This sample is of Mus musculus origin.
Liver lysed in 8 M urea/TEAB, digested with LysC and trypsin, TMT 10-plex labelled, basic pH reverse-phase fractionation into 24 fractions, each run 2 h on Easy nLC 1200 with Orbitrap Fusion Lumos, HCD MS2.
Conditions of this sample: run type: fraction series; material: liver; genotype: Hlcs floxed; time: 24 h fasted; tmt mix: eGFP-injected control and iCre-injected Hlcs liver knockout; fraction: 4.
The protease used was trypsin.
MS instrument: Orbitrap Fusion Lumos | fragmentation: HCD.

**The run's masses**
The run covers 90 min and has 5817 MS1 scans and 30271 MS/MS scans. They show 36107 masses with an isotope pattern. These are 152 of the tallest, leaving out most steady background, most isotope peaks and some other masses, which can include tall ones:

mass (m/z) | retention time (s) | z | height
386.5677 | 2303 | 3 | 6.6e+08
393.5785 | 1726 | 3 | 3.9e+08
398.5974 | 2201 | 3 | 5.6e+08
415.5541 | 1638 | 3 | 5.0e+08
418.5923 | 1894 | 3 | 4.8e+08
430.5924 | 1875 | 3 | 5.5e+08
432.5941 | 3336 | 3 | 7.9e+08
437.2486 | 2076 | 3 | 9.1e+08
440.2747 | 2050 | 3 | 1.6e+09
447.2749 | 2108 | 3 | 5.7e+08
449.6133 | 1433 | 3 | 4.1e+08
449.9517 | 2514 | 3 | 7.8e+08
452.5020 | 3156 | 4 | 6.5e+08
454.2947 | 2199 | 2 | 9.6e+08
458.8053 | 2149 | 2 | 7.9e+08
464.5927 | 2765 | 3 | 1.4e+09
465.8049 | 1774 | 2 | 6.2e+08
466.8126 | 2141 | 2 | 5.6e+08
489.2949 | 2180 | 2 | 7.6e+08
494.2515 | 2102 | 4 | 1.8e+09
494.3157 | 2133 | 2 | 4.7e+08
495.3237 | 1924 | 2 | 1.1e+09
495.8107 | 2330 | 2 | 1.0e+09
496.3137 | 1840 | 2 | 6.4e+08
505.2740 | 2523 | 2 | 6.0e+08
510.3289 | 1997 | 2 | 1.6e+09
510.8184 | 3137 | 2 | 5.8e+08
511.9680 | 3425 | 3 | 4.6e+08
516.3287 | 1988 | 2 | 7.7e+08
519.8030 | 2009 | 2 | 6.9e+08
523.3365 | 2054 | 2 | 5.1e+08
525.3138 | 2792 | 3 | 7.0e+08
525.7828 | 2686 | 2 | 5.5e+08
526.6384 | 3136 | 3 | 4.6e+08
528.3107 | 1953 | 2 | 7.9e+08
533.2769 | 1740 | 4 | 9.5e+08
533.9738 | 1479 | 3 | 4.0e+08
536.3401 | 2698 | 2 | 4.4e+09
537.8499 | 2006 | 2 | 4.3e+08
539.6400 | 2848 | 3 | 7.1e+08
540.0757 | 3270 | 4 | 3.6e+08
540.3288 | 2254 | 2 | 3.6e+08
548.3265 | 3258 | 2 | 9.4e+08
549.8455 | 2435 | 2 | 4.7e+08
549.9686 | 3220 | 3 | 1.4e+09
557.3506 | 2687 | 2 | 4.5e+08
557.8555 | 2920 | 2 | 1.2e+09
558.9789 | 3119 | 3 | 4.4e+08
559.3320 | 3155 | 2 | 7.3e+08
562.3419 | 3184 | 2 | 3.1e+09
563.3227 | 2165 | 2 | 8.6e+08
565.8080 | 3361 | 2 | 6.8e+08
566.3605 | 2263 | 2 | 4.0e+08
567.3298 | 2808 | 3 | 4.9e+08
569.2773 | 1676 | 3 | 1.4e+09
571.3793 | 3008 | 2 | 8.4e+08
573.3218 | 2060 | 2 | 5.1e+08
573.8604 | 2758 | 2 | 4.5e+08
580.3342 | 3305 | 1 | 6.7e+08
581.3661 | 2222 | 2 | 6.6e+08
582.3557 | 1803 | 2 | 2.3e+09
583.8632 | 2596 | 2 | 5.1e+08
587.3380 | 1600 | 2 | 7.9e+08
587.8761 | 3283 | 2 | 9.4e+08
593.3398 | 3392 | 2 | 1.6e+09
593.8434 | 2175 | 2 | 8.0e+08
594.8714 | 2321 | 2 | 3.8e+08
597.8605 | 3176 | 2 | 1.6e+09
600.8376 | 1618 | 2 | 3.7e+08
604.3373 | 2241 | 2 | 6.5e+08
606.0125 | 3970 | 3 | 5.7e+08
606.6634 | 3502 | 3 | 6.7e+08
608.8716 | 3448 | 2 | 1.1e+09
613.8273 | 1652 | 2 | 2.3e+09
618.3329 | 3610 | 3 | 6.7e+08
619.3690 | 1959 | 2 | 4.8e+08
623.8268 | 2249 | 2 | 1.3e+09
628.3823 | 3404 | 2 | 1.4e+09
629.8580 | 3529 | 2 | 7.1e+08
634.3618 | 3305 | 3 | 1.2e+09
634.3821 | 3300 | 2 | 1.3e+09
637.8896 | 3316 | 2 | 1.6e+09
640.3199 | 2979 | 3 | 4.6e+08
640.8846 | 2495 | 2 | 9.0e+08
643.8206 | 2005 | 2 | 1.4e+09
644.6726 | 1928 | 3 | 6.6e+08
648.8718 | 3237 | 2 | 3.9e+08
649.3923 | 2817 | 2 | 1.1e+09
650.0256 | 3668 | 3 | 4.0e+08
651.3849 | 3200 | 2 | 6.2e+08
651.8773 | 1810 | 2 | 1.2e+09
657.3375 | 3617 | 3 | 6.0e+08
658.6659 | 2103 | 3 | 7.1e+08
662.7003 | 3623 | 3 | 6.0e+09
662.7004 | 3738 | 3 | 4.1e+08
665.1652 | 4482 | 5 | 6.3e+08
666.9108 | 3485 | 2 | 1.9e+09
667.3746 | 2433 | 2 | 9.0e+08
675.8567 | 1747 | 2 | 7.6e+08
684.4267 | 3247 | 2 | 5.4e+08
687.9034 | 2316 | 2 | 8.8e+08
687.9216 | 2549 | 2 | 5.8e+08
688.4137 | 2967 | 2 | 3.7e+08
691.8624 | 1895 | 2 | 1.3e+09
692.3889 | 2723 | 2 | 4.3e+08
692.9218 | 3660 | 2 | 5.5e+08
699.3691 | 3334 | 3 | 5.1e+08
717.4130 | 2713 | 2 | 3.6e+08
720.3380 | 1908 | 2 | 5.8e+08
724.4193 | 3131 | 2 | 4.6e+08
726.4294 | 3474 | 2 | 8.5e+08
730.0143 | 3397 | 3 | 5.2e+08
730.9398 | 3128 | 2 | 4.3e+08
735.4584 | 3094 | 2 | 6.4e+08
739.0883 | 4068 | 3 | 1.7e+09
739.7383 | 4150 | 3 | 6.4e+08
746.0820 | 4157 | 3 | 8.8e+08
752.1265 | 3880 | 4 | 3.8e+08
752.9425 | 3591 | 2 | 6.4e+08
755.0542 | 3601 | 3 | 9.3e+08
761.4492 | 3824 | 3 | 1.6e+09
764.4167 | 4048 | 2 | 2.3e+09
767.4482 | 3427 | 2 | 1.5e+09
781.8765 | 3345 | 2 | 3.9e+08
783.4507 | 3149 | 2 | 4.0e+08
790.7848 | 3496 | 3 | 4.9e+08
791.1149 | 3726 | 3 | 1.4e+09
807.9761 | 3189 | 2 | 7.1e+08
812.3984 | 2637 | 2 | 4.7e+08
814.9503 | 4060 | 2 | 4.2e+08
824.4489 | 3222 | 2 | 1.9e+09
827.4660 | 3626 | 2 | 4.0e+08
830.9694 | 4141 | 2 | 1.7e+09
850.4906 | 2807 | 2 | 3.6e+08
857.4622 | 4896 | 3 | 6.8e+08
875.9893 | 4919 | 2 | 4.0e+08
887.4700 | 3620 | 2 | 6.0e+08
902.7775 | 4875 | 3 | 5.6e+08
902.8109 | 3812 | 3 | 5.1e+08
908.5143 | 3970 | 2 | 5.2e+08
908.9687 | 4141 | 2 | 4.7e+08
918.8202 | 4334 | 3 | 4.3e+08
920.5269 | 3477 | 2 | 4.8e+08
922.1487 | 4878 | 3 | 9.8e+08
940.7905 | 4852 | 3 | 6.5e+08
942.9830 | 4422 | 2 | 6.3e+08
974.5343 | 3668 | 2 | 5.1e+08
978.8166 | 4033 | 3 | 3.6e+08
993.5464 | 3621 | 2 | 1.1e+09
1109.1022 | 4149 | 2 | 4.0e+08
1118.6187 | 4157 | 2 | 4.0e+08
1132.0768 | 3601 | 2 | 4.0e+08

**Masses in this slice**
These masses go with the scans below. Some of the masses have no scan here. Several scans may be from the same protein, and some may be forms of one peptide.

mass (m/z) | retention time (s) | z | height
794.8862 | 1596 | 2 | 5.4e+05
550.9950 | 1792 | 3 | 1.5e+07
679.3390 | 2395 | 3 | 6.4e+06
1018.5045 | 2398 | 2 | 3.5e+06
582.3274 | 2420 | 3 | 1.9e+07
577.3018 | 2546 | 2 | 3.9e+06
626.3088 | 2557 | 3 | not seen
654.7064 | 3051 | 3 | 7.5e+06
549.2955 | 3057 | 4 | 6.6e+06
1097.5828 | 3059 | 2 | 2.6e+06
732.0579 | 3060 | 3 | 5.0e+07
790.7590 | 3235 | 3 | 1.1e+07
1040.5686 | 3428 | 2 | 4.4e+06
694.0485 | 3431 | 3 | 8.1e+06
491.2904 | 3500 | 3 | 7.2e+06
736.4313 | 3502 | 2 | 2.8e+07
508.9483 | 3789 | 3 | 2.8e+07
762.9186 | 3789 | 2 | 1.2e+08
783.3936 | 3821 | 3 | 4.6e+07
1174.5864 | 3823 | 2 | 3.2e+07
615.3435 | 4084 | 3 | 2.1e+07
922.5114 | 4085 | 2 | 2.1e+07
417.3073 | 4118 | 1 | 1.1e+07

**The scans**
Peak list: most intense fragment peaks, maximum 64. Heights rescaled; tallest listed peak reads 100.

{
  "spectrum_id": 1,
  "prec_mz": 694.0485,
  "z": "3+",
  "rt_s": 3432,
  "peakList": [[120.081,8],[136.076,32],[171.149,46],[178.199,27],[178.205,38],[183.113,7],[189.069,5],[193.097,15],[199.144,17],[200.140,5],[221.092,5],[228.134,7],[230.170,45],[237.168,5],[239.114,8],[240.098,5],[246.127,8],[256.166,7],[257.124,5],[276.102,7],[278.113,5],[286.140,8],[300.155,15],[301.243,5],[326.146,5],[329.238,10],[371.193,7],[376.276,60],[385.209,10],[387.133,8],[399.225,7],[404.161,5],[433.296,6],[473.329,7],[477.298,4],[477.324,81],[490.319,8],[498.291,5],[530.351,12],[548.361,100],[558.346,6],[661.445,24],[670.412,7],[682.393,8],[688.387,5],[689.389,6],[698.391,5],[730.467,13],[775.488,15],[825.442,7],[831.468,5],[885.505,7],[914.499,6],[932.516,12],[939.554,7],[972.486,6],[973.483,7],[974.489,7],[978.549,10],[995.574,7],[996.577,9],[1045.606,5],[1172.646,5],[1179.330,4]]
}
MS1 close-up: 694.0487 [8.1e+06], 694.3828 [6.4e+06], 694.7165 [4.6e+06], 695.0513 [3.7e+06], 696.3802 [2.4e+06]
Peptide candidates:
1. VVGELAQQM(ox)IGYNLATK(tmt) (confidence 0.99)
Fragment assignments:
mz,ion
376.276,y(1)
477.324,y(2)
548.361,y(3)
661.445,y(4)
775.488,y(5)
995.574,y(7)
199.144,b(2)
256.166,b(3)
385.209,b(4)
498.291,b(5)
825.442,b(8)
972.486,b(9)
530.351,y(3)-H2O
978.549,y(7)-NH3
171.149,a(2)
193.097,internal GY-CO
200.140,internal NL-CO
221.092,internal GY
228.134,internal NL
257.124,internal QQ
276.102,internal QM(ox)
278.113,internal YN
286.140,internal VGE
300.155,internal GEL
371.193,internal GELA
399.225,internal VGEL
404.161,internal QQM(ox)
136.076,imm(Y)
230.170,intact tag
973.483,b(9) M+1
974.489,b(9) M+2
996.577,y(7) M+1

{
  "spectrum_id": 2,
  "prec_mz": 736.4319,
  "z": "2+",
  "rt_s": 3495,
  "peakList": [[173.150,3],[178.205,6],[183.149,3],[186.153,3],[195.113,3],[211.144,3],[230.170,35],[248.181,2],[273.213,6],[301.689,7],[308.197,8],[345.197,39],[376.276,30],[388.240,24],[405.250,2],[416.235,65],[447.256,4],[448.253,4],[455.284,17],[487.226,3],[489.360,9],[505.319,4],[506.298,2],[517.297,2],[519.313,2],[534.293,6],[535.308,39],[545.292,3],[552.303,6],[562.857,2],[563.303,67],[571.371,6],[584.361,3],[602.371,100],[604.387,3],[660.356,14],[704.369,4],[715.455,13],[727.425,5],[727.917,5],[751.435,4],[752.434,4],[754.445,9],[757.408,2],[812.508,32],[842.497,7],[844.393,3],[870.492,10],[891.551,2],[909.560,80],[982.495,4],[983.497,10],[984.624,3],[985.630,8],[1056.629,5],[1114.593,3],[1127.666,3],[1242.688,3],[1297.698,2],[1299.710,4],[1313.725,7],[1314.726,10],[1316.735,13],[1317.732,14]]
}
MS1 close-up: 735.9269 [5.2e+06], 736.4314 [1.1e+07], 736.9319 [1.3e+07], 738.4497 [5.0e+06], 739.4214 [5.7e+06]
Peptide candidates:
1. (tmt)-DAFPPLPEK(tmt) (confidence 0.99)
Fragment assignments:
mz,ion
376.276,y(1)
505.319,y(2)
602.371,y(3)
715.455,y(4)
812.508,y(5)
909.560,y(6)
455.284,y(6)++
1056.629,y(7)
1127.666,y(8)
345.197,b(1)
416.235,b(2)
563.303,b(3)
660.356,b(4)
757.408,b(5)
870.492,b(6)
584.361,y(3)-H2O
891.551,y(6)-H2O
545.292,b(3)-H2O
388.240,a(2)
535.308,a(3)
842.497,a(6)
727.425,prec-H2O++
727.917,prec-NH3++
183.149,internal PL-CO
195.113,internal PP
211.144,internal PL
308.197,internal PPL
405.250,internal PPLP
534.293,internal PPLPE
230.170,intact tag

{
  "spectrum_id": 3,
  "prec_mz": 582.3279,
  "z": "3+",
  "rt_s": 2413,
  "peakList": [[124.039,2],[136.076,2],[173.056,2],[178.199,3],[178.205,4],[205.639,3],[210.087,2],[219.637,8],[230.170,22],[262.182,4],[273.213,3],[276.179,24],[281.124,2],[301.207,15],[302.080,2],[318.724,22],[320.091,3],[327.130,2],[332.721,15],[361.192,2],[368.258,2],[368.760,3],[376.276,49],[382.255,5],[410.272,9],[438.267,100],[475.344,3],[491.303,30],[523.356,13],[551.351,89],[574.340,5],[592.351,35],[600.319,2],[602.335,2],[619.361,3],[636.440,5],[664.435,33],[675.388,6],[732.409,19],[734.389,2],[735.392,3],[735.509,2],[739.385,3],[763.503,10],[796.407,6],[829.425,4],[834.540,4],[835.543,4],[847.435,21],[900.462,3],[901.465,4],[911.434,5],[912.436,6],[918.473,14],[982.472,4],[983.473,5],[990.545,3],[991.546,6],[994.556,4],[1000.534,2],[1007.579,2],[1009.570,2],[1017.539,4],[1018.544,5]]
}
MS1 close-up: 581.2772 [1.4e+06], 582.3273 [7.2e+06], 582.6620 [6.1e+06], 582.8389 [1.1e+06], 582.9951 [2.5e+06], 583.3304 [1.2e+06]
Peptide candidates:
1. (tmt)-AHLIVAN(deam)GM(ox)TDK(tmt) (confidence 0.99)
Fragment assignments:
mz,ion
376.276,y(1)
491.303,y(2)
592.351,y(3)
739.385,y(4)
796.407,y(5)
911.434,y(6)
982.472,y(7)
301.207,b(1)
438.267,b(2)
219.637,b(2)++
551.351,b(3)
276.179,b(3)++
664.435,b(4)
332.721,b(4)++
763.503,b(5)
382.255,b(5)++
834.540,b(6)
574.340,y(3)-H2O
675.388,y(4)-CH4SO
361.192,y(4)-H2O++
732.409,y(5)-CH4SO
847.435,y(6)-CH4SO
918.473,y(7)-CH4SO
1017.539,y(8)-CH4SO
273.213,a(1)
410.272,a(2)
523.356,a(3)
636.440,a(4)
735.509,a(5)
173.056,internal N(deam)G
320.091,internal N(deam)GM(ox)
230.170,intact tag
835.543,b(6) M+1
912.436,y(6) M+1
983.473,y(7) M+1
1018.544,y(8)-CH4SO M+1

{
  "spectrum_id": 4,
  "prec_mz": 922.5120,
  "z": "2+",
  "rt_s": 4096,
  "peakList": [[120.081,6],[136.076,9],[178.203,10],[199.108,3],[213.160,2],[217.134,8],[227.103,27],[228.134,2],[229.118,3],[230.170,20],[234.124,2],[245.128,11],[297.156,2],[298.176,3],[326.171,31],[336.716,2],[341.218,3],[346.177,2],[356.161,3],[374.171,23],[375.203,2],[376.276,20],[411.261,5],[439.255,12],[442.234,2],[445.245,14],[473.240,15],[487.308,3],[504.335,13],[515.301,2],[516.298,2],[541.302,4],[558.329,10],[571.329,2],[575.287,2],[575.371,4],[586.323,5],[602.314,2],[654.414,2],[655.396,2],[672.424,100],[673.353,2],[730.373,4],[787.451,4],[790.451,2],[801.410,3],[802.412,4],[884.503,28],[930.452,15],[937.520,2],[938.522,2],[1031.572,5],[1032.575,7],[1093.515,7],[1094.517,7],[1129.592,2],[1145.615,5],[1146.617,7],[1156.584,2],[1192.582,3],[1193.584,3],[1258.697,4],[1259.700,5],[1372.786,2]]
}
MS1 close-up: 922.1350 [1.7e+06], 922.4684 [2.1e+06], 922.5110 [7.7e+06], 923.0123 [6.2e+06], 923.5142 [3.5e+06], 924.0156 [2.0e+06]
Peptide candidates:
1. FPEVIINFPDPAQK(tmt) (confidence 0.99)
Fragment assignments:
mz,ion
376.276,y(1)
504.335,y(2)
575.371,y(3)
672.424,y(4)
787.451,y(5)
884.503,y(6)
1031.572,y(7)
1145.615,y(8)
1258.697,y(9)
245.128,b(2)
374.171,b(3)
473.240,b(4)
586.323,b(5)
487.308,y(2)-NH3
654.414,y(4)-H2O
655.396,y(4)-NH3
356.161,b(3)-H2O
217.134,a(2)
346.177,a(3)
445.245,a(4)
558.329,a(5)
199.108,internal PE-CO
213.160,internal VI
227.103,internal PE
228.134,internal IN
229.118,internal EV
297.156,internal PAQ
326.171,internal PEV
341.218,internal IIN
375.203,internal INF
439.255,internal PEVI
120.081,imm(F)
230.170,intact tag
1146.617,y(8) M+1
1259.700,y(9) M+1

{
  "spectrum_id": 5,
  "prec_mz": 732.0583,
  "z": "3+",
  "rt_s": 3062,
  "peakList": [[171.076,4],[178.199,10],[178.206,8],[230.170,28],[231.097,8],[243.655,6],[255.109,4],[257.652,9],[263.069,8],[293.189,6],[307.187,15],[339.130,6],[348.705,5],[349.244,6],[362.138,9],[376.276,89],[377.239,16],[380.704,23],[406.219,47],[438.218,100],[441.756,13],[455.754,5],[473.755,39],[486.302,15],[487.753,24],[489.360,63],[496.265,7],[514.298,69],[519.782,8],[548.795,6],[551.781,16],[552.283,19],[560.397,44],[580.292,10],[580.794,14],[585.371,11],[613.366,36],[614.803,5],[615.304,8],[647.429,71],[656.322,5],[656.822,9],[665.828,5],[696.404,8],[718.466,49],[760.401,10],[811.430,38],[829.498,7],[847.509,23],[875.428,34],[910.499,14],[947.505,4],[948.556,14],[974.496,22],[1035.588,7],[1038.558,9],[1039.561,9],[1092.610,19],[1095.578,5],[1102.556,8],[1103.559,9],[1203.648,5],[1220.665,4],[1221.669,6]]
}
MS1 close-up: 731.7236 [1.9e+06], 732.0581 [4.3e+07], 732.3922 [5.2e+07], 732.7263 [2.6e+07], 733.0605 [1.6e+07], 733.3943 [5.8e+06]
Peptide candidates:
1. (tmt)-FHVM(ox)DVQGSTEASAIK(tmt) (confidence 0.99)
Fragment assignments:
mz,ion
376.276,y(1)
489.360,y(2)
560.397,y(3)
647.429,y(4)
718.466,y(5)
847.509,y(6)
948.556,y(7)
1035.588,y(8)
1092.610,y(9)
1220.665,y(10)
377.239,b(1)
514.298,b(2)
257.652,b(2)++
613.366,b(3)
307.187,b(3)++
760.401,b(4)
380.704,b(4)++
875.428,b(5)
438.218,b(5)++
974.496,b(6)
487.753,b(6)++
1102.556,b(7)
551.781,b(7)++
580.292,b(8)++
829.498,y(6)-H2O
1203.648,y(10)-NH3
696.404,b(4)-CH4SO
811.430,b(5)-CH4SO
910.499,b(6)-CH4SO
1038.558,b(7)-CH4SO
1095.578,b(8)-CH4SO
614.803,b(9)-H2O++
349.244,a(1)
486.302,a(2)
585.371,a(3)
231.097,internal TE
263.069,internal M(ox)D
362.138,internal VM(ox)D
230.170,intact tag
552.283,b(7)++ M+1
580.794,b(8)++ M+1
1039.561,b(7)-CH4SO M+1
1103.559,b(7) M+1
1221.669,y(10) M+1

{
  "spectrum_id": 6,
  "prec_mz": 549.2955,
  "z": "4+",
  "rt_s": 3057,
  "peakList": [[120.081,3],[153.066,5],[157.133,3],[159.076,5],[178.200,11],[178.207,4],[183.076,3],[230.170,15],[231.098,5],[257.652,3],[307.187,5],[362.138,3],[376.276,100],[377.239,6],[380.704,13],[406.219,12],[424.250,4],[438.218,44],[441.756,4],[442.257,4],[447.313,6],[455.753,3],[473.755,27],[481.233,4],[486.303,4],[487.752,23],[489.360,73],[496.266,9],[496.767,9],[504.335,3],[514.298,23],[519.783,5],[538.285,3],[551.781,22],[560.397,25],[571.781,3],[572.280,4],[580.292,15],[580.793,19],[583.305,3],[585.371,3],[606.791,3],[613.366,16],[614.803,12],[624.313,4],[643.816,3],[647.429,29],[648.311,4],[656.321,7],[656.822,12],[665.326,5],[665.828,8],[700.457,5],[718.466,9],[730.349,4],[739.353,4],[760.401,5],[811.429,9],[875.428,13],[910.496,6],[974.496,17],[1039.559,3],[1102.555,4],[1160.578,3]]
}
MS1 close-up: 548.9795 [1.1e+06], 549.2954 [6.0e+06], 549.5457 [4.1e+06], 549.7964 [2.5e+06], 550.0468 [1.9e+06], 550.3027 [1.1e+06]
The same neutral mass as scan 5, in a different charge state and at about the same time. Shared peaks include scan 5's b(7), b(7)++, b(8)++, y(1), y(2), y(3), y(4) and y(5).
Peptide candidates:
1. (tmt)-FHVM(ox)DVQGSTEASAIK(tmt) (confidence 0.99)
Fragment assignments:
mz,ion
376.276,y(1)
489.360,y(2)
560.397,y(3)
647.429,y(4)
718.466,y(5)
377.239,b(1)
514.298,b(2)
257.652,b(2)++
613.366,b(3)
307.187,b(3)++
760.401,b(4)
380.704,b(4)++
875.428,b(5)
438.218,b(5)++
974.496,b(6)
487.752,b(6)++
1102.555,b(7)
551.781,b(7)++
580.292,b(8)++
700.457,y(5)-H2O
811.429,b(5)-CH4SO
910.496,b(6)-CH4SO
571.781,b(8)-NH3++
614.803,b(9)-H2O++
665.326,b(10)-H2O++
486.303,a(2)
585.371,a(3)
159.076,internal AS
231.098,internal TE
362.138,internal VM(ox)D
120.081,imm(F)
230.170,intact tag
572.280,b(8)-NH3++ M+1
580.793,b(8)++ M+1
665.828,b(10)-H2O++ M+1

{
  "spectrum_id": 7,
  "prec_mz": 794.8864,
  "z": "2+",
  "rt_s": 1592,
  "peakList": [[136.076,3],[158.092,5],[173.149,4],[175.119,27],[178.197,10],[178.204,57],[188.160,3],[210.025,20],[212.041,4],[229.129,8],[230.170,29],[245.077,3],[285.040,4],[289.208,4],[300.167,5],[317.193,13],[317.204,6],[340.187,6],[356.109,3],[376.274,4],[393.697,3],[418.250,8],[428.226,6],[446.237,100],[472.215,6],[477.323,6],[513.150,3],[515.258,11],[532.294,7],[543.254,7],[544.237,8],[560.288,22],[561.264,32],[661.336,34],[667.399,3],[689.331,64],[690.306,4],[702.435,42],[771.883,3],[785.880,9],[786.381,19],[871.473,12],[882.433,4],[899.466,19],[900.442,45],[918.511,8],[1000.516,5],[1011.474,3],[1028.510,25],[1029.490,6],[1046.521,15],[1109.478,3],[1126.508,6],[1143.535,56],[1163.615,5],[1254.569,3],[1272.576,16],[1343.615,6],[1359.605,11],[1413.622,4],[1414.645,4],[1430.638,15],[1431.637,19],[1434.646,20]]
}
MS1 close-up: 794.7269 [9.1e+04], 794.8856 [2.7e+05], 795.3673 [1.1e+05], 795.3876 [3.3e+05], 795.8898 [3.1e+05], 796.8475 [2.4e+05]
Peptide candidates:
1. (tmt)-SENEPIEN(deam)EAAR (confidence 0.98)
Fragment assignments:
mz,ion
175.119,y(1)
317.193,y(3)
561.264,y(5)
690.306,y(6)
900.442,y(8)
1029.490,y(9)
317.204,b(1)
560.288,b(3)
689.331,b(4)
786.381,b(5)
899.466,b(6)
1028.510,b(7)
1143.535,b(8)
1272.576,b(9)
1343.615,b(10)
1414.645,b(11)
158.092,y(1)-NH3
229.129,y(2)-NH3
300.167,y(3)-NH3
428.226,y(4)-H2O
544.237,y(5)-NH3
882.433,b(6)-NH3
1011.474,b(7)-NH3
1126.508,b(8)-NH3
1254.569,b(9)-H2O
289.208,a(1)
418.250,a(2)
532.294,a(3)
661.336,a(4)
871.473,a(6)
1000.516,a(7)
785.880,prec-H2O++
245.077,internal EN(deam)
340.187,internal EPI
230.170,intact tag

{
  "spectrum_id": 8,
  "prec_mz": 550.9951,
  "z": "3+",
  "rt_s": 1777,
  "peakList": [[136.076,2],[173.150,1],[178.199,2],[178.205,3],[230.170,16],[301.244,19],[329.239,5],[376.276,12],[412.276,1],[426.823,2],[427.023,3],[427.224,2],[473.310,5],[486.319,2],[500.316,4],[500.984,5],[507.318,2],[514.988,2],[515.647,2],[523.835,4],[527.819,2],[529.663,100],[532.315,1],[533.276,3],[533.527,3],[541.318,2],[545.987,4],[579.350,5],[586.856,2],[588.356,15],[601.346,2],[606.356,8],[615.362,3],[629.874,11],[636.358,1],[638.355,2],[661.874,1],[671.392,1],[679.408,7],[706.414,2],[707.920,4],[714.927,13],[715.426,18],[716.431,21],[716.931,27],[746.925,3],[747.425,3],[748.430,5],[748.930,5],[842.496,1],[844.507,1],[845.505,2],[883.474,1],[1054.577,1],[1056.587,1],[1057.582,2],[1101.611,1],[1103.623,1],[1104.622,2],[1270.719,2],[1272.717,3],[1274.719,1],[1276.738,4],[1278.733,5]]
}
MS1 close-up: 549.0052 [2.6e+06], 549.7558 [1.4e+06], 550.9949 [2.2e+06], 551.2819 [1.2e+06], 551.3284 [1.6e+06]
Peptide candidates:
1. (tmt)-VM(ox)ETK(tmt)PDK(tmt) (confidence 0.99)
Fragment assignments:
mz,ion
376.276,y(1)
588.356,y(3)
473.310,y(4)++
523.835,y(5)++
661.874,y(7)++
329.239,b(1)
532.315,b(5)++
638.355,b(7)++
579.350,y(6)-H2O++
629.874,y(7)-CH4SO++
412.276,b(2)-CH4SO
541.318,b(3)-CH4SO
301.244,a(1)
529.663,prec-CH4SO+++
230.170,intact tag

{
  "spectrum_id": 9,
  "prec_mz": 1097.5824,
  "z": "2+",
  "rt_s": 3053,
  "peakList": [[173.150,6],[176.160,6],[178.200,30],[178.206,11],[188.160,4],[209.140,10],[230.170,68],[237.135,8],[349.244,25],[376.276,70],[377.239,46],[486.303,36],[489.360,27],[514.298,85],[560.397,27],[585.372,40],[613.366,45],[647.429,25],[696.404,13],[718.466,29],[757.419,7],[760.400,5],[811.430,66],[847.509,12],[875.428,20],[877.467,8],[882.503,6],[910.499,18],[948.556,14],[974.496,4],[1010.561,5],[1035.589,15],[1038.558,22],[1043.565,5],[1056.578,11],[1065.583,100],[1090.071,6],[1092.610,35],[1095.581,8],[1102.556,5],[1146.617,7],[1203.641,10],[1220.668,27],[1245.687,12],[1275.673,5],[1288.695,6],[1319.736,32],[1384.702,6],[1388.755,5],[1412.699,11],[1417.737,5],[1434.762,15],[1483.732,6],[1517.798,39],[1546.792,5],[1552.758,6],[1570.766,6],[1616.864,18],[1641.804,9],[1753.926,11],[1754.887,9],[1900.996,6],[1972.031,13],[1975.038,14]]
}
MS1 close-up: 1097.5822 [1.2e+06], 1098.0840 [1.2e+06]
The same neutral mass as scan 6, in a different charge state and at about the same time. Shared peaks include scan 6's b(5), b(6), b(7), y(1), y(2), y(3), y(4) and y(5).
Peptide candidates:
1. (tmt)-FHVM(ox)DVQGSTEASAIK(tmt) (confidence 0.99)
Fragment assignments:
mz,ion
376.276,y(1)
489.360,y(2)
560.397,y(3)
647.429,y(4)
718.466,y(5)
847.509,y(6)
948.556,y(7)
1035.589,y(8)
1092.610,y(9)
1220.668,y(10)
1319.736,y(11)
1434.762,y(12)
377.239,b(1)
514.298,b(2)
613.366,b(3)
760.400,b(4)
875.428,b(5)
974.496,b(6)
1102.556,b(7)
1203.641,y(10)-NH3
1417.737,y(12)-NH3
1517.798,y(13)-CH4SO
1616.864,y(14)-CH4SO
1753.926,y(15)-CH4SO
696.404,b(4)-CH4SO
811.430,b(5)-CH4SO
910.499,b(6)-CH4SO
1038.558,b(7)-CH4SO
1095.581,b(8)-CH4SO
1412.699,b(11)-CH4SO
1483.732,b(12)-CH4SO
1570.766,b(13)-CH4SO
1641.804,b(14)-CH4SO
1754.887,b(15)-CH4SO
349.244,a(1)
486.303,a(2)
585.372,a(3)
1065.583,prec-CH4SO++
209.140,internal HV-CO
237.135,internal HV
230.170,intact tag

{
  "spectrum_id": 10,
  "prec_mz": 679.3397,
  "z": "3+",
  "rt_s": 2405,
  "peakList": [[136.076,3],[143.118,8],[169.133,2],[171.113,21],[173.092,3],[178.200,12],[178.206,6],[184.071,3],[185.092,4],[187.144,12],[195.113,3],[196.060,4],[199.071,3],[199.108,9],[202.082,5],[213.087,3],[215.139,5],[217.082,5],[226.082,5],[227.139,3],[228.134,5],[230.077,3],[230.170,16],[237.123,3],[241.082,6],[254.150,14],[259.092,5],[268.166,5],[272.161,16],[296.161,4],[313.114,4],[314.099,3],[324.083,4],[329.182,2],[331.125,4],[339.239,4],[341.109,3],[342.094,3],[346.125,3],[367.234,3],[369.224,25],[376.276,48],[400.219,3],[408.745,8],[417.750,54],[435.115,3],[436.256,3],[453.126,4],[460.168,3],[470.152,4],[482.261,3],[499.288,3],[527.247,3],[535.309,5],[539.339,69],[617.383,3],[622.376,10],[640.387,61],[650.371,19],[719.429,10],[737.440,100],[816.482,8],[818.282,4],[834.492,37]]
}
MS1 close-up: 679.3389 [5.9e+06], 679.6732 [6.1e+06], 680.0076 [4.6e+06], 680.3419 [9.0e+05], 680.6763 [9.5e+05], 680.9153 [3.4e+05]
Peptide candidates:
1. VATLNSEEENDPPTYK(tmt) (confidence 0.99)
Fragment assignments:
mz,ion
376.276,y(1)
539.339,y(2)
640.387,y(3)
737.440,y(4)
369.224,y(4)++
834.492,y(5)
417.750,y(5)++
171.113,b(2)
272.161,b(3)
499.288,b(5)
622.376,y(3)-H2O
719.429,y(4)-H2O
816.482,y(5)-H2O
408.745,y(5)-H2O++
254.150,b(3)-H2O
367.234,b(4)-H2O
482.261,b(5)-NH3
143.118,a(2)
173.092,internal AT
184.071,internal NS-H2O
185.092,internal DP-CO
187.144,internal TL-CO
195.113,internal PP
199.071,internal SE-H2O
199.108,internal PT
202.082,internal NS
213.087,internal DP
215.139,internal TL
217.082,internal SE
228.134,internal LN
230.077,internal ND
241.082,internal EE-H2O
259.092,internal EE
296.161,internal PPT
313.114,internal NSE-H2O
329.182,internal TLN
331.125,internal NSE
346.125,internal SEE
400.219,internal ATLN
460.168,internal NSEE
136.076,imm(Y)
230.170,intact tag

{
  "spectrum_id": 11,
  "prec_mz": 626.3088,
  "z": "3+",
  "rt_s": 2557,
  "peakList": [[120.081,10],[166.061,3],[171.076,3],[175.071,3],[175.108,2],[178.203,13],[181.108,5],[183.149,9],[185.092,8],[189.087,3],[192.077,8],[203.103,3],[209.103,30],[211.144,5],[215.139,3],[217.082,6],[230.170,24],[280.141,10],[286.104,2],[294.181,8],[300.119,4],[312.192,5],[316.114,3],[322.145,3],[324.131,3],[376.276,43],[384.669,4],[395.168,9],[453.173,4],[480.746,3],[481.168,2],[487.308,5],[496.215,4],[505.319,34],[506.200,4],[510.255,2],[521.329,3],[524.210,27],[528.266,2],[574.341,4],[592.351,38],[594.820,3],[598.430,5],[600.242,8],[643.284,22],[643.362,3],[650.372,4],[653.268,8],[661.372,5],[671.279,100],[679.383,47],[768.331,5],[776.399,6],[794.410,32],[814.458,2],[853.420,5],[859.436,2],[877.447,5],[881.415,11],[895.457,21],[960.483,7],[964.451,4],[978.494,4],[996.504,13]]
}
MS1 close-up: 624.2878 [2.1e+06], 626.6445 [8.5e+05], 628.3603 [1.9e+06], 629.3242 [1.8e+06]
Peptide candidates:
1. AHADEFPLTTDSSEK(tmt) (confidence 0.99)
Fragment assignments:
mz,ion
376.276,y(1)
505.319,y(2)
592.351,y(3)
679.383,y(4)
794.410,y(5)
895.457,y(6)
996.504,y(7)
209.103,b(2)
280.141,b(3)
395.168,b(4)
524.210,b(5)
671.279,b(6)
768.331,b(7)
384.669,b(7)++
881.415,b(8)
643.284,b(12)++
487.308,y(2)-H2O
574.341,y(3)-H2O
661.372,y(4)-H2O
776.399,y(5)-H2O
877.447,y(6)-H2O
978.494,y(7)-H2O
594.820,y(9)-H2O++
506.200,b(5)-H2O
653.268,b(6)-H2O
964.451,b(9)-H2O
181.108,a(2)
496.215,a(5)
853.420,a(8)
175.071,internal SS
175.108,internal TT-CO
183.149,internal PL-CO
185.092,internal TT-H2O
189.087,internal TD-CO
203.103,internal TT
211.144,internal PL
215.139,internal LT
217.082,internal TD
294.181,internal PLT-H2O
312.192,internal PLT
316.114,internal ADE
324.131,internal HAD
453.173,internal HADE
528.266,internal PLTTD
120.081,imm(F)
230.170,intact tag

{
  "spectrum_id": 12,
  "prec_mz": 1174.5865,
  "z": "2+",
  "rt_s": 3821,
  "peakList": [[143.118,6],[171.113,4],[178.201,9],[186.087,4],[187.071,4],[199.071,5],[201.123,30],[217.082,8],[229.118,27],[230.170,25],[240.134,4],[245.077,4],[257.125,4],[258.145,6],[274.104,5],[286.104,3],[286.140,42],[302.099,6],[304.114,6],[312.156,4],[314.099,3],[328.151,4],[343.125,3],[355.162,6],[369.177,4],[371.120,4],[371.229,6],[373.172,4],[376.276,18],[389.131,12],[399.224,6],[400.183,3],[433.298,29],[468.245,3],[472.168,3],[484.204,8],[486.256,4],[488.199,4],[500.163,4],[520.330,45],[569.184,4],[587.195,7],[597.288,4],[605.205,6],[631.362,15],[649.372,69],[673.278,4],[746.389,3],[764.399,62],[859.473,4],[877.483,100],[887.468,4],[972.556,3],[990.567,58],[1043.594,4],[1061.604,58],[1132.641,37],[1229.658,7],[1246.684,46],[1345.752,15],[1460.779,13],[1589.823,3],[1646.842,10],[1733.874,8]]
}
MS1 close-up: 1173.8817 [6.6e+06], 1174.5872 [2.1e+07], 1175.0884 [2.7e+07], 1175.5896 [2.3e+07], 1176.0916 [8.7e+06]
Peptide candidates:
1. DLGLSESGEDVNAAILDESGK(tmt) (confidence 0.99)
Fragment assignments:
mz,ion
376.276,y(1)
433.298,y(2)
520.330,y(3)
649.372,y(4)
764.399,y(5)
877.483,y(6)
990.567,y(7)
1061.604,y(8)
1132.641,y(9)
1246.684,y(10)
1345.752,y(11)
1460.779,y(12)
1589.823,y(13)
1646.842,y(14)
1733.874,y(15)
229.118,b(2)
286.140,b(3)
399.224,b(4)
486.256,b(5)
631.362,y(4)-H2O
746.389,y(5)-H2O
859.473,y(6)-H2O
972.556,y(7)-H2O
1043.594,y(8)-H2O
1229.658,y(10)-NH3
468.245,b(5)-H2O
597.288,b(6)-H2O
201.123,a(2)
258.145,a(3)
371.229,a(4)
143.118,internal LG-CO
171.113,internal LG
186.087,internal NA
187.071,internal GE
199.071,internal SE-H2O
217.082,internal SE
245.077,internal ED
257.125,internal NAA
274.104,internal ESG
286.104,internal SES-H2O
302.099,internal GED
304.114,internal SES
389.131,internal SGED
400.183,internal DVNA
230.170,intact tag

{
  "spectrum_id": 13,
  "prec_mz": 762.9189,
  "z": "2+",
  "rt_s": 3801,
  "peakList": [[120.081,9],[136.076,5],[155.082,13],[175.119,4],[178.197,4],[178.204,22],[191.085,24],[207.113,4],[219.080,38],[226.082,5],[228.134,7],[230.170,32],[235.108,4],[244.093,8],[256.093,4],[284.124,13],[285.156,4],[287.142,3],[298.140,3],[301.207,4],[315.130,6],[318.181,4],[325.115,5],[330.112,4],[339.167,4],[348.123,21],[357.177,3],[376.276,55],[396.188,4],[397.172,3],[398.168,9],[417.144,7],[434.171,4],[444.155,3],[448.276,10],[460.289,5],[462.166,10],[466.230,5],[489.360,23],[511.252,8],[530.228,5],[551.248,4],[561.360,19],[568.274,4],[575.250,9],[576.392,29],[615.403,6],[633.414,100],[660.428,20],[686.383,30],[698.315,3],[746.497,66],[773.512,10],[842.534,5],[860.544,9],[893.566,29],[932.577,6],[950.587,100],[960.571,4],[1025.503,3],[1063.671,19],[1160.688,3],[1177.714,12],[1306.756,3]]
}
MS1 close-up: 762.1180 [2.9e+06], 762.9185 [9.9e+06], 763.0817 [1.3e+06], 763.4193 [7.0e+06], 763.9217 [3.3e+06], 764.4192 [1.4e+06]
Peptide candidates:
1. M(ox)AENLGFLGSLK(tmt) (confidence 0.99)
Fragment assignments:
mz,ion
376.276,y(1)
489.360,y(2)
576.392,y(3)
633.414,y(4)
746.497,y(5)
893.566,y(6)
950.587,y(7)
1063.671,y(8)
1177.714,y(9)
1306.756,y(10)
219.080,b(2)
348.123,b(3)
462.166,b(4)
575.250,b(5)
615.403,y(4)-H2O
932.577,y(7)-H2O
1160.688,y(9)-NH3
155.082,b(2)-CH4SO
284.124,b(3)-CH4SO
330.112,b(3)-H2O
398.168,b(4)-CH4SO
444.155,b(4)-H2O
511.252,b(5)-CH4SO
568.274,b(6)-CH4SO
191.085,a(2)
434.171,a(4)
226.082,internal EN-H2O
228.134,internal NL
244.093,internal EN
285.156,internal NLG
315.130,internal AEN
318.181,internal LGF
339.167,internal ENL-H2O
357.177,internal ENL
120.081,imm(F)
230.170,intact tag

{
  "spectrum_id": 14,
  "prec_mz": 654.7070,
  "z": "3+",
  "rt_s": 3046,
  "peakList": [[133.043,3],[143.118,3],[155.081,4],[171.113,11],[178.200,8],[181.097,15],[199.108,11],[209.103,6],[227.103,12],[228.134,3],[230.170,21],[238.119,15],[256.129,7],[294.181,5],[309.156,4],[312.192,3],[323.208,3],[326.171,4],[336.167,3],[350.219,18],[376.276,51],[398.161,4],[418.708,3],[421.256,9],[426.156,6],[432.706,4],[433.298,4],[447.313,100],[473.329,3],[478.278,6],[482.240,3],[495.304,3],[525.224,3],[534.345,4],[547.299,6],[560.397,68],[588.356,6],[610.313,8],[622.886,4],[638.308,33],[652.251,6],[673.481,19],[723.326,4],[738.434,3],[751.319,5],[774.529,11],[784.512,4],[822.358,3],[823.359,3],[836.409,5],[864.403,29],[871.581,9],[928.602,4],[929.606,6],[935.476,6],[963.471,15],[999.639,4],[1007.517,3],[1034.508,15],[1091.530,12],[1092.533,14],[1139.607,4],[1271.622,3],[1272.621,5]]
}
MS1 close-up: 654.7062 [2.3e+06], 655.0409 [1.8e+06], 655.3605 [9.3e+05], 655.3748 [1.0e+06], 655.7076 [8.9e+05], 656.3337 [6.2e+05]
Peptide candidates:
1. IVHAGC(cam)PEVAGPTLLAK(tmt) (confidence 0.99)
Fragment assignments:
mz,ion
376.276,y(1)
447.313,y(2)
560.397,y(3)
673.481,y(4)
774.529,y(5)
871.581,y(6)
928.602,y(7)
999.639,y(8)
350.219,b(3)
421.256,b(4)
478.278,b(5)
638.308,b(6)
864.403,b(8)
432.706,b(8)++
963.471,b(9)
482.240,b(9)++
1034.508,b(10)
1091.530,b(11)
1271.622,b(13)-H2O
610.313,a(6)
836.409,a(8)
935.476,a(9)
143.118,internal VA-CO
155.081,internal GP
171.113,internal VA
181.097,internal PT-H2O
199.108,internal PT
209.103,internal HA
227.103,internal PE
228.134,internal VAG
238.119,internal GPT-H2O
256.129,internal GPT
294.181,internal PTL-H2O
312.192,internal PTL
326.171,internal PEV
426.156,internal HAGC(cam)
133.043,imm(C(cam))
230.170,intact tag
1092.533,b(11) M+1
1272.621,b(13)-H2O M+1

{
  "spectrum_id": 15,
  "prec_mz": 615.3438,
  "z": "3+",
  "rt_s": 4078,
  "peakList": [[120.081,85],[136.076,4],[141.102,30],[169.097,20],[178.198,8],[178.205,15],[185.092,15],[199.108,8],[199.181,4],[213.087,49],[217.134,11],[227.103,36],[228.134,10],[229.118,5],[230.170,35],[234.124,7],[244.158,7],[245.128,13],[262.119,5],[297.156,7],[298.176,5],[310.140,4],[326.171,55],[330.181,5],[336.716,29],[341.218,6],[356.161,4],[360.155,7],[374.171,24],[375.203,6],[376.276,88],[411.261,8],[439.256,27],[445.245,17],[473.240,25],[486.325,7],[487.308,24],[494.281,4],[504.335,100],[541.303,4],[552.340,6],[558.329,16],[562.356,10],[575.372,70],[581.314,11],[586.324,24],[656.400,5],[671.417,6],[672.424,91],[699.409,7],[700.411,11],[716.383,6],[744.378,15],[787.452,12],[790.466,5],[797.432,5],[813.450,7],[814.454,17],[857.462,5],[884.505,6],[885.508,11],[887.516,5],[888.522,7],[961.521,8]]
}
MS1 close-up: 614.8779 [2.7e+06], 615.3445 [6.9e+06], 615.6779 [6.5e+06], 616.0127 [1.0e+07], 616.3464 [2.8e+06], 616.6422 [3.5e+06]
Same neutral mass as scan 4, in a different charge state and at about the same time. The peaks in common include scan 4's b(4), b(5), y(1), y(2), y(3), y(4), y(5) and y(6).
Peptide candidates:
1. FPEVIINFPDPAQK(tmt) (confidence 0.99)
Fragment assignments:
mz,ion
376.276,y(1)
504.335,y(2)
575.372,y(3)
672.424,y(4)
336.716,y(4)++
787.452,y(5)
884.505,y(6)
245.128,b(2)
374.171,b(3)
473.240,b(4)
586.324,b(5)
699.409,b(6)
813.450,b(7)
486.325,y(2)-H2O
487.308,y(2)-NH3
244.158,y(2)-NH3++
356.161,b(3)-H2O
217.134,a(2)
445.245,a(4)
558.329,a(5)
671.417,a(6)
141.102,internal PA-CO
169.097,internal PA
185.092,internal PD-CO
199.108,internal PE-CO
213.087,internal PD
227.103,internal PE
228.134,internal IN
229.118,internal EV
234.124,internal NF-CO
262.119,internal NF
297.156,internal PAQ
310.140,internal PDP
326.171,internal PEV
341.218,internal IIN
360.155,internal FPD
375.203,internal INF
439.256,internal PEVI
552.340,internal PEVII
120.081,imm(F)
230.170,intact tag

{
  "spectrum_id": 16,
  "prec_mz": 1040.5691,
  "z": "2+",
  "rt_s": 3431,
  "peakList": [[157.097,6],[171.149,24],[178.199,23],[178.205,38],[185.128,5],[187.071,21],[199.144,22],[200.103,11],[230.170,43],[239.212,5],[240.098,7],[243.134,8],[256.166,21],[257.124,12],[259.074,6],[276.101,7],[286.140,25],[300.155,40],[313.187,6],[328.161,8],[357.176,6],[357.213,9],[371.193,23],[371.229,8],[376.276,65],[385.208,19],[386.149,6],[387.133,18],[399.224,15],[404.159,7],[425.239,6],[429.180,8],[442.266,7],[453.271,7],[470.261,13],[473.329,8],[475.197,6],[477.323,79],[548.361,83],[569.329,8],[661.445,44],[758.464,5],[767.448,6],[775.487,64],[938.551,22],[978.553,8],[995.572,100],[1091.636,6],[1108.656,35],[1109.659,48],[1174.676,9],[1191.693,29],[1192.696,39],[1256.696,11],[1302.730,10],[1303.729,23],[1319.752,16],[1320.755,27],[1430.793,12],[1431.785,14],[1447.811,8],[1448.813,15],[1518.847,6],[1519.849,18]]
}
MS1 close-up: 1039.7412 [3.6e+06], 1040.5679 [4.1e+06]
The same neutral mass as scan 1, at another charge and at about the same time. Shared peaks include scan 1's b(3), b(4), y(1), y(2), y(3), y(4), y(5) and y(7).
Peptide candidates:
1. VVGELAQQM(ox)IGYNLATK(tmt) (confidence 0.99)
Fragment assignments:
mz,ion
376.276,y(1)
477.323,y(2)
548.361,y(3)
661.445,y(4)
775.487,y(5)
938.551,y(6)
995.572,y(7)
1108.656,y(8)
199.144,b(2)
256.166,b(3)
385.208,b(4)
569.329,b(6)
758.464,y(5)-NH3
978.553,y(7)-NH3
1091.636,y(8)-NH3
1191.693,y(9)-CH4SO
1319.752,y(10)-CH4SO
1447.811,y(11)-CH4SO
1518.847,y(12)-CH4SO
171.149,a(2)
357.213,a(4)
157.097,internal VG
185.128,internal LA
187.071,internal GE
200.103,internal AQ
243.134,internal EL
257.124,internal QQ
276.101,internal QM(ox)
286.140,internal VGE
300.155,internal GEL
313.187,internal LAQ
328.161,internal AQQ
371.193,internal GELA
399.224,internal VGEL
404.159,internal QQM(ox)
475.197,internal AQQM(ox)
230.170,intact tag
1192.696,y(9)-CH4SO M+1

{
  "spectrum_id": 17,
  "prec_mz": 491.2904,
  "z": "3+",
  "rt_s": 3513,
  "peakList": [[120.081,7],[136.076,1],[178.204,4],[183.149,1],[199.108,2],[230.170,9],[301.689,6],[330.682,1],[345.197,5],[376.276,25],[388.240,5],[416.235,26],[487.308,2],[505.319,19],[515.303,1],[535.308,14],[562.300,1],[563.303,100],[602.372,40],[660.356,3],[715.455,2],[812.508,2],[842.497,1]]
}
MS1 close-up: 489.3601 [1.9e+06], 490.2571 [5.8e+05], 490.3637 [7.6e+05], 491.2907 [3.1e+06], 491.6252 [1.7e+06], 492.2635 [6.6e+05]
The same neutral mass as scan 2, in a different charge state and at about the same time. The peaks in common include that scan's b(2), b(3), b(4), y(1), y(2), y(3), y(4) and y(5).
Peptide candidates:
1. (tmt)-DAFPPLPEK(tmt) (confidence 0.99)
Fragment assignments:
mz,ion
376.276,y(1)
505.319,y(2)
602.372,y(3)
301.689,y(3)++
715.455,y(4)
812.508,y(5)
345.197,b(1)
416.235,b(2)
563.303,b(3)
660.356,b(4)
487.308,y(2)-H2O
388.240,a(2)
535.308,a(3)
120.081,imm(F)
230.170,intact tag

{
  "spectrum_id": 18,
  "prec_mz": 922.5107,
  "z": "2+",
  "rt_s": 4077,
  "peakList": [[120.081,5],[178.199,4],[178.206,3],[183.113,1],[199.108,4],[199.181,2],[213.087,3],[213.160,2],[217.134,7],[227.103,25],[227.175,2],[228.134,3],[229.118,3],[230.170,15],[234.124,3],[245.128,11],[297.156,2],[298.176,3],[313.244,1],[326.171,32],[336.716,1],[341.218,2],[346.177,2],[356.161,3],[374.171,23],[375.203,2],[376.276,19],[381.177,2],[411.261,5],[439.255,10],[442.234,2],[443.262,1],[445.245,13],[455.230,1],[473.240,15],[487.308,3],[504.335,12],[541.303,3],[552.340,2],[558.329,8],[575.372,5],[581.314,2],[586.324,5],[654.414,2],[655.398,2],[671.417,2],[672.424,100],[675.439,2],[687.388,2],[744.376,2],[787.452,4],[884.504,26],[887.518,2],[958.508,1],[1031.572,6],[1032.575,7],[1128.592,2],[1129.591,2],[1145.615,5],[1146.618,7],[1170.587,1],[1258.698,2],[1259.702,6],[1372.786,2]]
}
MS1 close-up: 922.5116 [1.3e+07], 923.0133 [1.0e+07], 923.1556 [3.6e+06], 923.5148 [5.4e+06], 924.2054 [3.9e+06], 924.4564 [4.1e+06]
Same precursor as scan 4 and at about the same time. The peaks in common include scan 4's y(2), y(3), y(4), y(5), y(6), y(7), y(8) and y(9).
Peptide candidates:
1. FPEVIINFPDPAQK(tmt) (confidence 0.99)
Fragment assignments:
mz,ion
376.276,y(1)
504.335,y(2)
575.372,y(3)
672.424,y(4)
787.452,y(5)
884.504,y(6)
1031.572,y(7)
1145.615,y(8)
1258.698,y(9)
245.128,b(2)
374.171,b(3)
473.240,b(4)
586.324,b(5)
487.308,y(2)-NH3
654.414,y(4)-H2O
655.398,y(4)-NH3
1128.592,y(8)-NH3
356.161,b(3)-H2O
455.230,b(4)-H2O
217.134,a(2)
346.177,a(3)
445.245,a(4)
558.329,a(5)
199.108,internal PE-CO
199.181,internal II-CO
213.087,internal PD
213.160,internal VI
227.103,internal PE
227.175,internal II
228.134,internal IN
229.118,internal EV
297.156,internal PAQ
326.171,internal PEV
341.218,internal IIN
375.203,internal INF
381.177,internal PDPA
439.255,internal PEVI
552.340,internal PEVII
120.081,imm(F)
230.170,intact tag
1032.575,y(7) M+1
1129.591,y(8)-NH3 M+1
1146.618,y(8) M+1

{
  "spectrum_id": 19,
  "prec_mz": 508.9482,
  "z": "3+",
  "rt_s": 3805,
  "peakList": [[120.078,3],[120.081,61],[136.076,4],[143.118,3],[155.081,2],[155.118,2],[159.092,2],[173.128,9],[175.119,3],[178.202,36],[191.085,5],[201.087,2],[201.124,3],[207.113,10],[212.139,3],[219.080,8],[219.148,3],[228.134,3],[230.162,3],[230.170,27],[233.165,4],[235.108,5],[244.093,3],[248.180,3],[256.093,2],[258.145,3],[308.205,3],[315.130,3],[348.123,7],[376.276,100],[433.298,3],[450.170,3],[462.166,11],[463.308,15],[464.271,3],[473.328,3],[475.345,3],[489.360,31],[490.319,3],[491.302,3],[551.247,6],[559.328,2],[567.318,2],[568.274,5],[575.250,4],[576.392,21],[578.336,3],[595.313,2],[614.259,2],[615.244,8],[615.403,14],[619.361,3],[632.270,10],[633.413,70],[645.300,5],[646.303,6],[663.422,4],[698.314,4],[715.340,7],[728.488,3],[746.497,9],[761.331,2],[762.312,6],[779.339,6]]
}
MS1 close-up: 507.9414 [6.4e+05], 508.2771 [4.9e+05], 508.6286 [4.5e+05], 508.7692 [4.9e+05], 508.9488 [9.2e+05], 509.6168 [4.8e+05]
Same neutral mass as scan 13, at another charge and at about the same time. Shared peaks include scan 13's b(3), b(4), b(5), y(1), y(2), y(3), y(4) and y(5).
Peptide candidates:
1. M(ox)AENLGFLGSLK(tmt) (confidence 0.99)
Fragment assignments:
mz,ion
376.276,y(1)
489.360,y(2)
576.392,y(3)
633.413,y(4)
746.497,y(5)
219.080,b(2)
348.123,b(3)
462.166,b(4)
575.250,b(5)
632.270,b(6)
779.339,b(7)
615.403,y(4)-H2O
308.205,y(4)-H2O++
728.488,y(5)-H2O
155.081,b(2)-CH4SO
568.274,b(6)-CH4SO
614.259,b(6)-H2O
615.244,b(6)-NH3
715.340,b(7)-CH4SO
761.331,b(7)-H2O
762.312,b(7)-NH3
191.085,a(2)
173.128,internal SL-CO
201.087,internal AE
201.124,internal SL
228.134,internal NL
244.093,internal EN
258.145,internal LGS
315.130,internal AEN
120.081,imm(F)
230.170,intact tag

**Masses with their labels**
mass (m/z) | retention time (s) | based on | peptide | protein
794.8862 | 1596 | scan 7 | (tmt)-SENEPIEN(deam)EAAR | Suclg2
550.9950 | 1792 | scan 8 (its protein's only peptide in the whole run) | (tmt)-VM(ox)ETK(tmt)PDK(tmt) | Ufd1 (rests on one peptide)
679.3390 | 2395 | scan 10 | VATLNSEEENDPPTYK(tmt) | Hdlbp
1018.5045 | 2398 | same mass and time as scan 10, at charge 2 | VATLNSEEENDPPTYK(tmt) | Hdlbp
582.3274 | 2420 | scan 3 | (tmt)-AHLIVAN(deam)GM(ox)TDK(tmt) | Elovl2
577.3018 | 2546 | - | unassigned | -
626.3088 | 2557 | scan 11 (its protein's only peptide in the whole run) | AHADEFPLTTDSSEK(tmt) | Steap4 (rests on one peptide)
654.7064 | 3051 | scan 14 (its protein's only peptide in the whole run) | IVHAGC(cam)PEVAGPTLLAK(tmt) | L3hypdh (rests on one peptide)
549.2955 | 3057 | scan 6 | (tmt)-FHVM(ox)DVQGSTEASAIK(tmt) | Pdia4
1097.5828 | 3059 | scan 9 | (tmt)-FHVM(ox)DVQGSTEASAIK(tmt) | Pdia4
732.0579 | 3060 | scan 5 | (tmt)-FHVM(ox)DVQGSTEASAIK(tmt) | Pdia4
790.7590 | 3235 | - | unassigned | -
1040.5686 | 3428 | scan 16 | VVGELAQQM(ox)IGYNLATK(tmt) | Suclg2
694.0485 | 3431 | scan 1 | VVGELAQQM(ox)IGYNLATK(tmt) | Suclg2
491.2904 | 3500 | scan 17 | (tmt)-DAFPPLPEK(tmt) | Hdlbp
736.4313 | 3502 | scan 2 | (tmt)-DAFPPLPEK(tmt) | Hdlbp
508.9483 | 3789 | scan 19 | M(ox)AENLGFLGSLK(tmt) | Suclg2
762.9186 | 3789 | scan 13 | M(ox)AENLGFLGSLK(tmt) | Suclg2
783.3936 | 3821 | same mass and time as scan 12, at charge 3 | DLGLSESGEDVNAAILDESGK(tmt) | Pdia4
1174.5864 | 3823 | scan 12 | DLGLSESGEDVNAAILDESGK(tmt) | Pdia4
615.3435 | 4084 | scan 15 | FPEVIINFPDPAQK(tmt) | Hdlbp
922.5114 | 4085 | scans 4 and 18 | FPEVIINFPDPAQK(tmt) | Hdlbp
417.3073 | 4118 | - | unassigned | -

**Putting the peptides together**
- Scans 1, 7, 13, 16 and 19: 3 peptides of Succinate--CoA ligase [GDP-forming] subunit beta, mitochondrial (Suclg2, Q9Z2I8). These scans cover residues 113-129, 208-219 and 281-292 of its 433 residues.
- Scans 2, 4, 10, 15, 17 and 18: 3 peptides of Vigilin (Hdlbp, Q8VDJ3). These scans cover residues 26-50 and 537-550 of its 1268 residues.
- Scans 5, 6, 9 and 12: 2 peptides of Protein disulfide-isomerase A4 (Pdia4, P08003). These scans cover residues 364-379 and 457-477 of its 638 residues.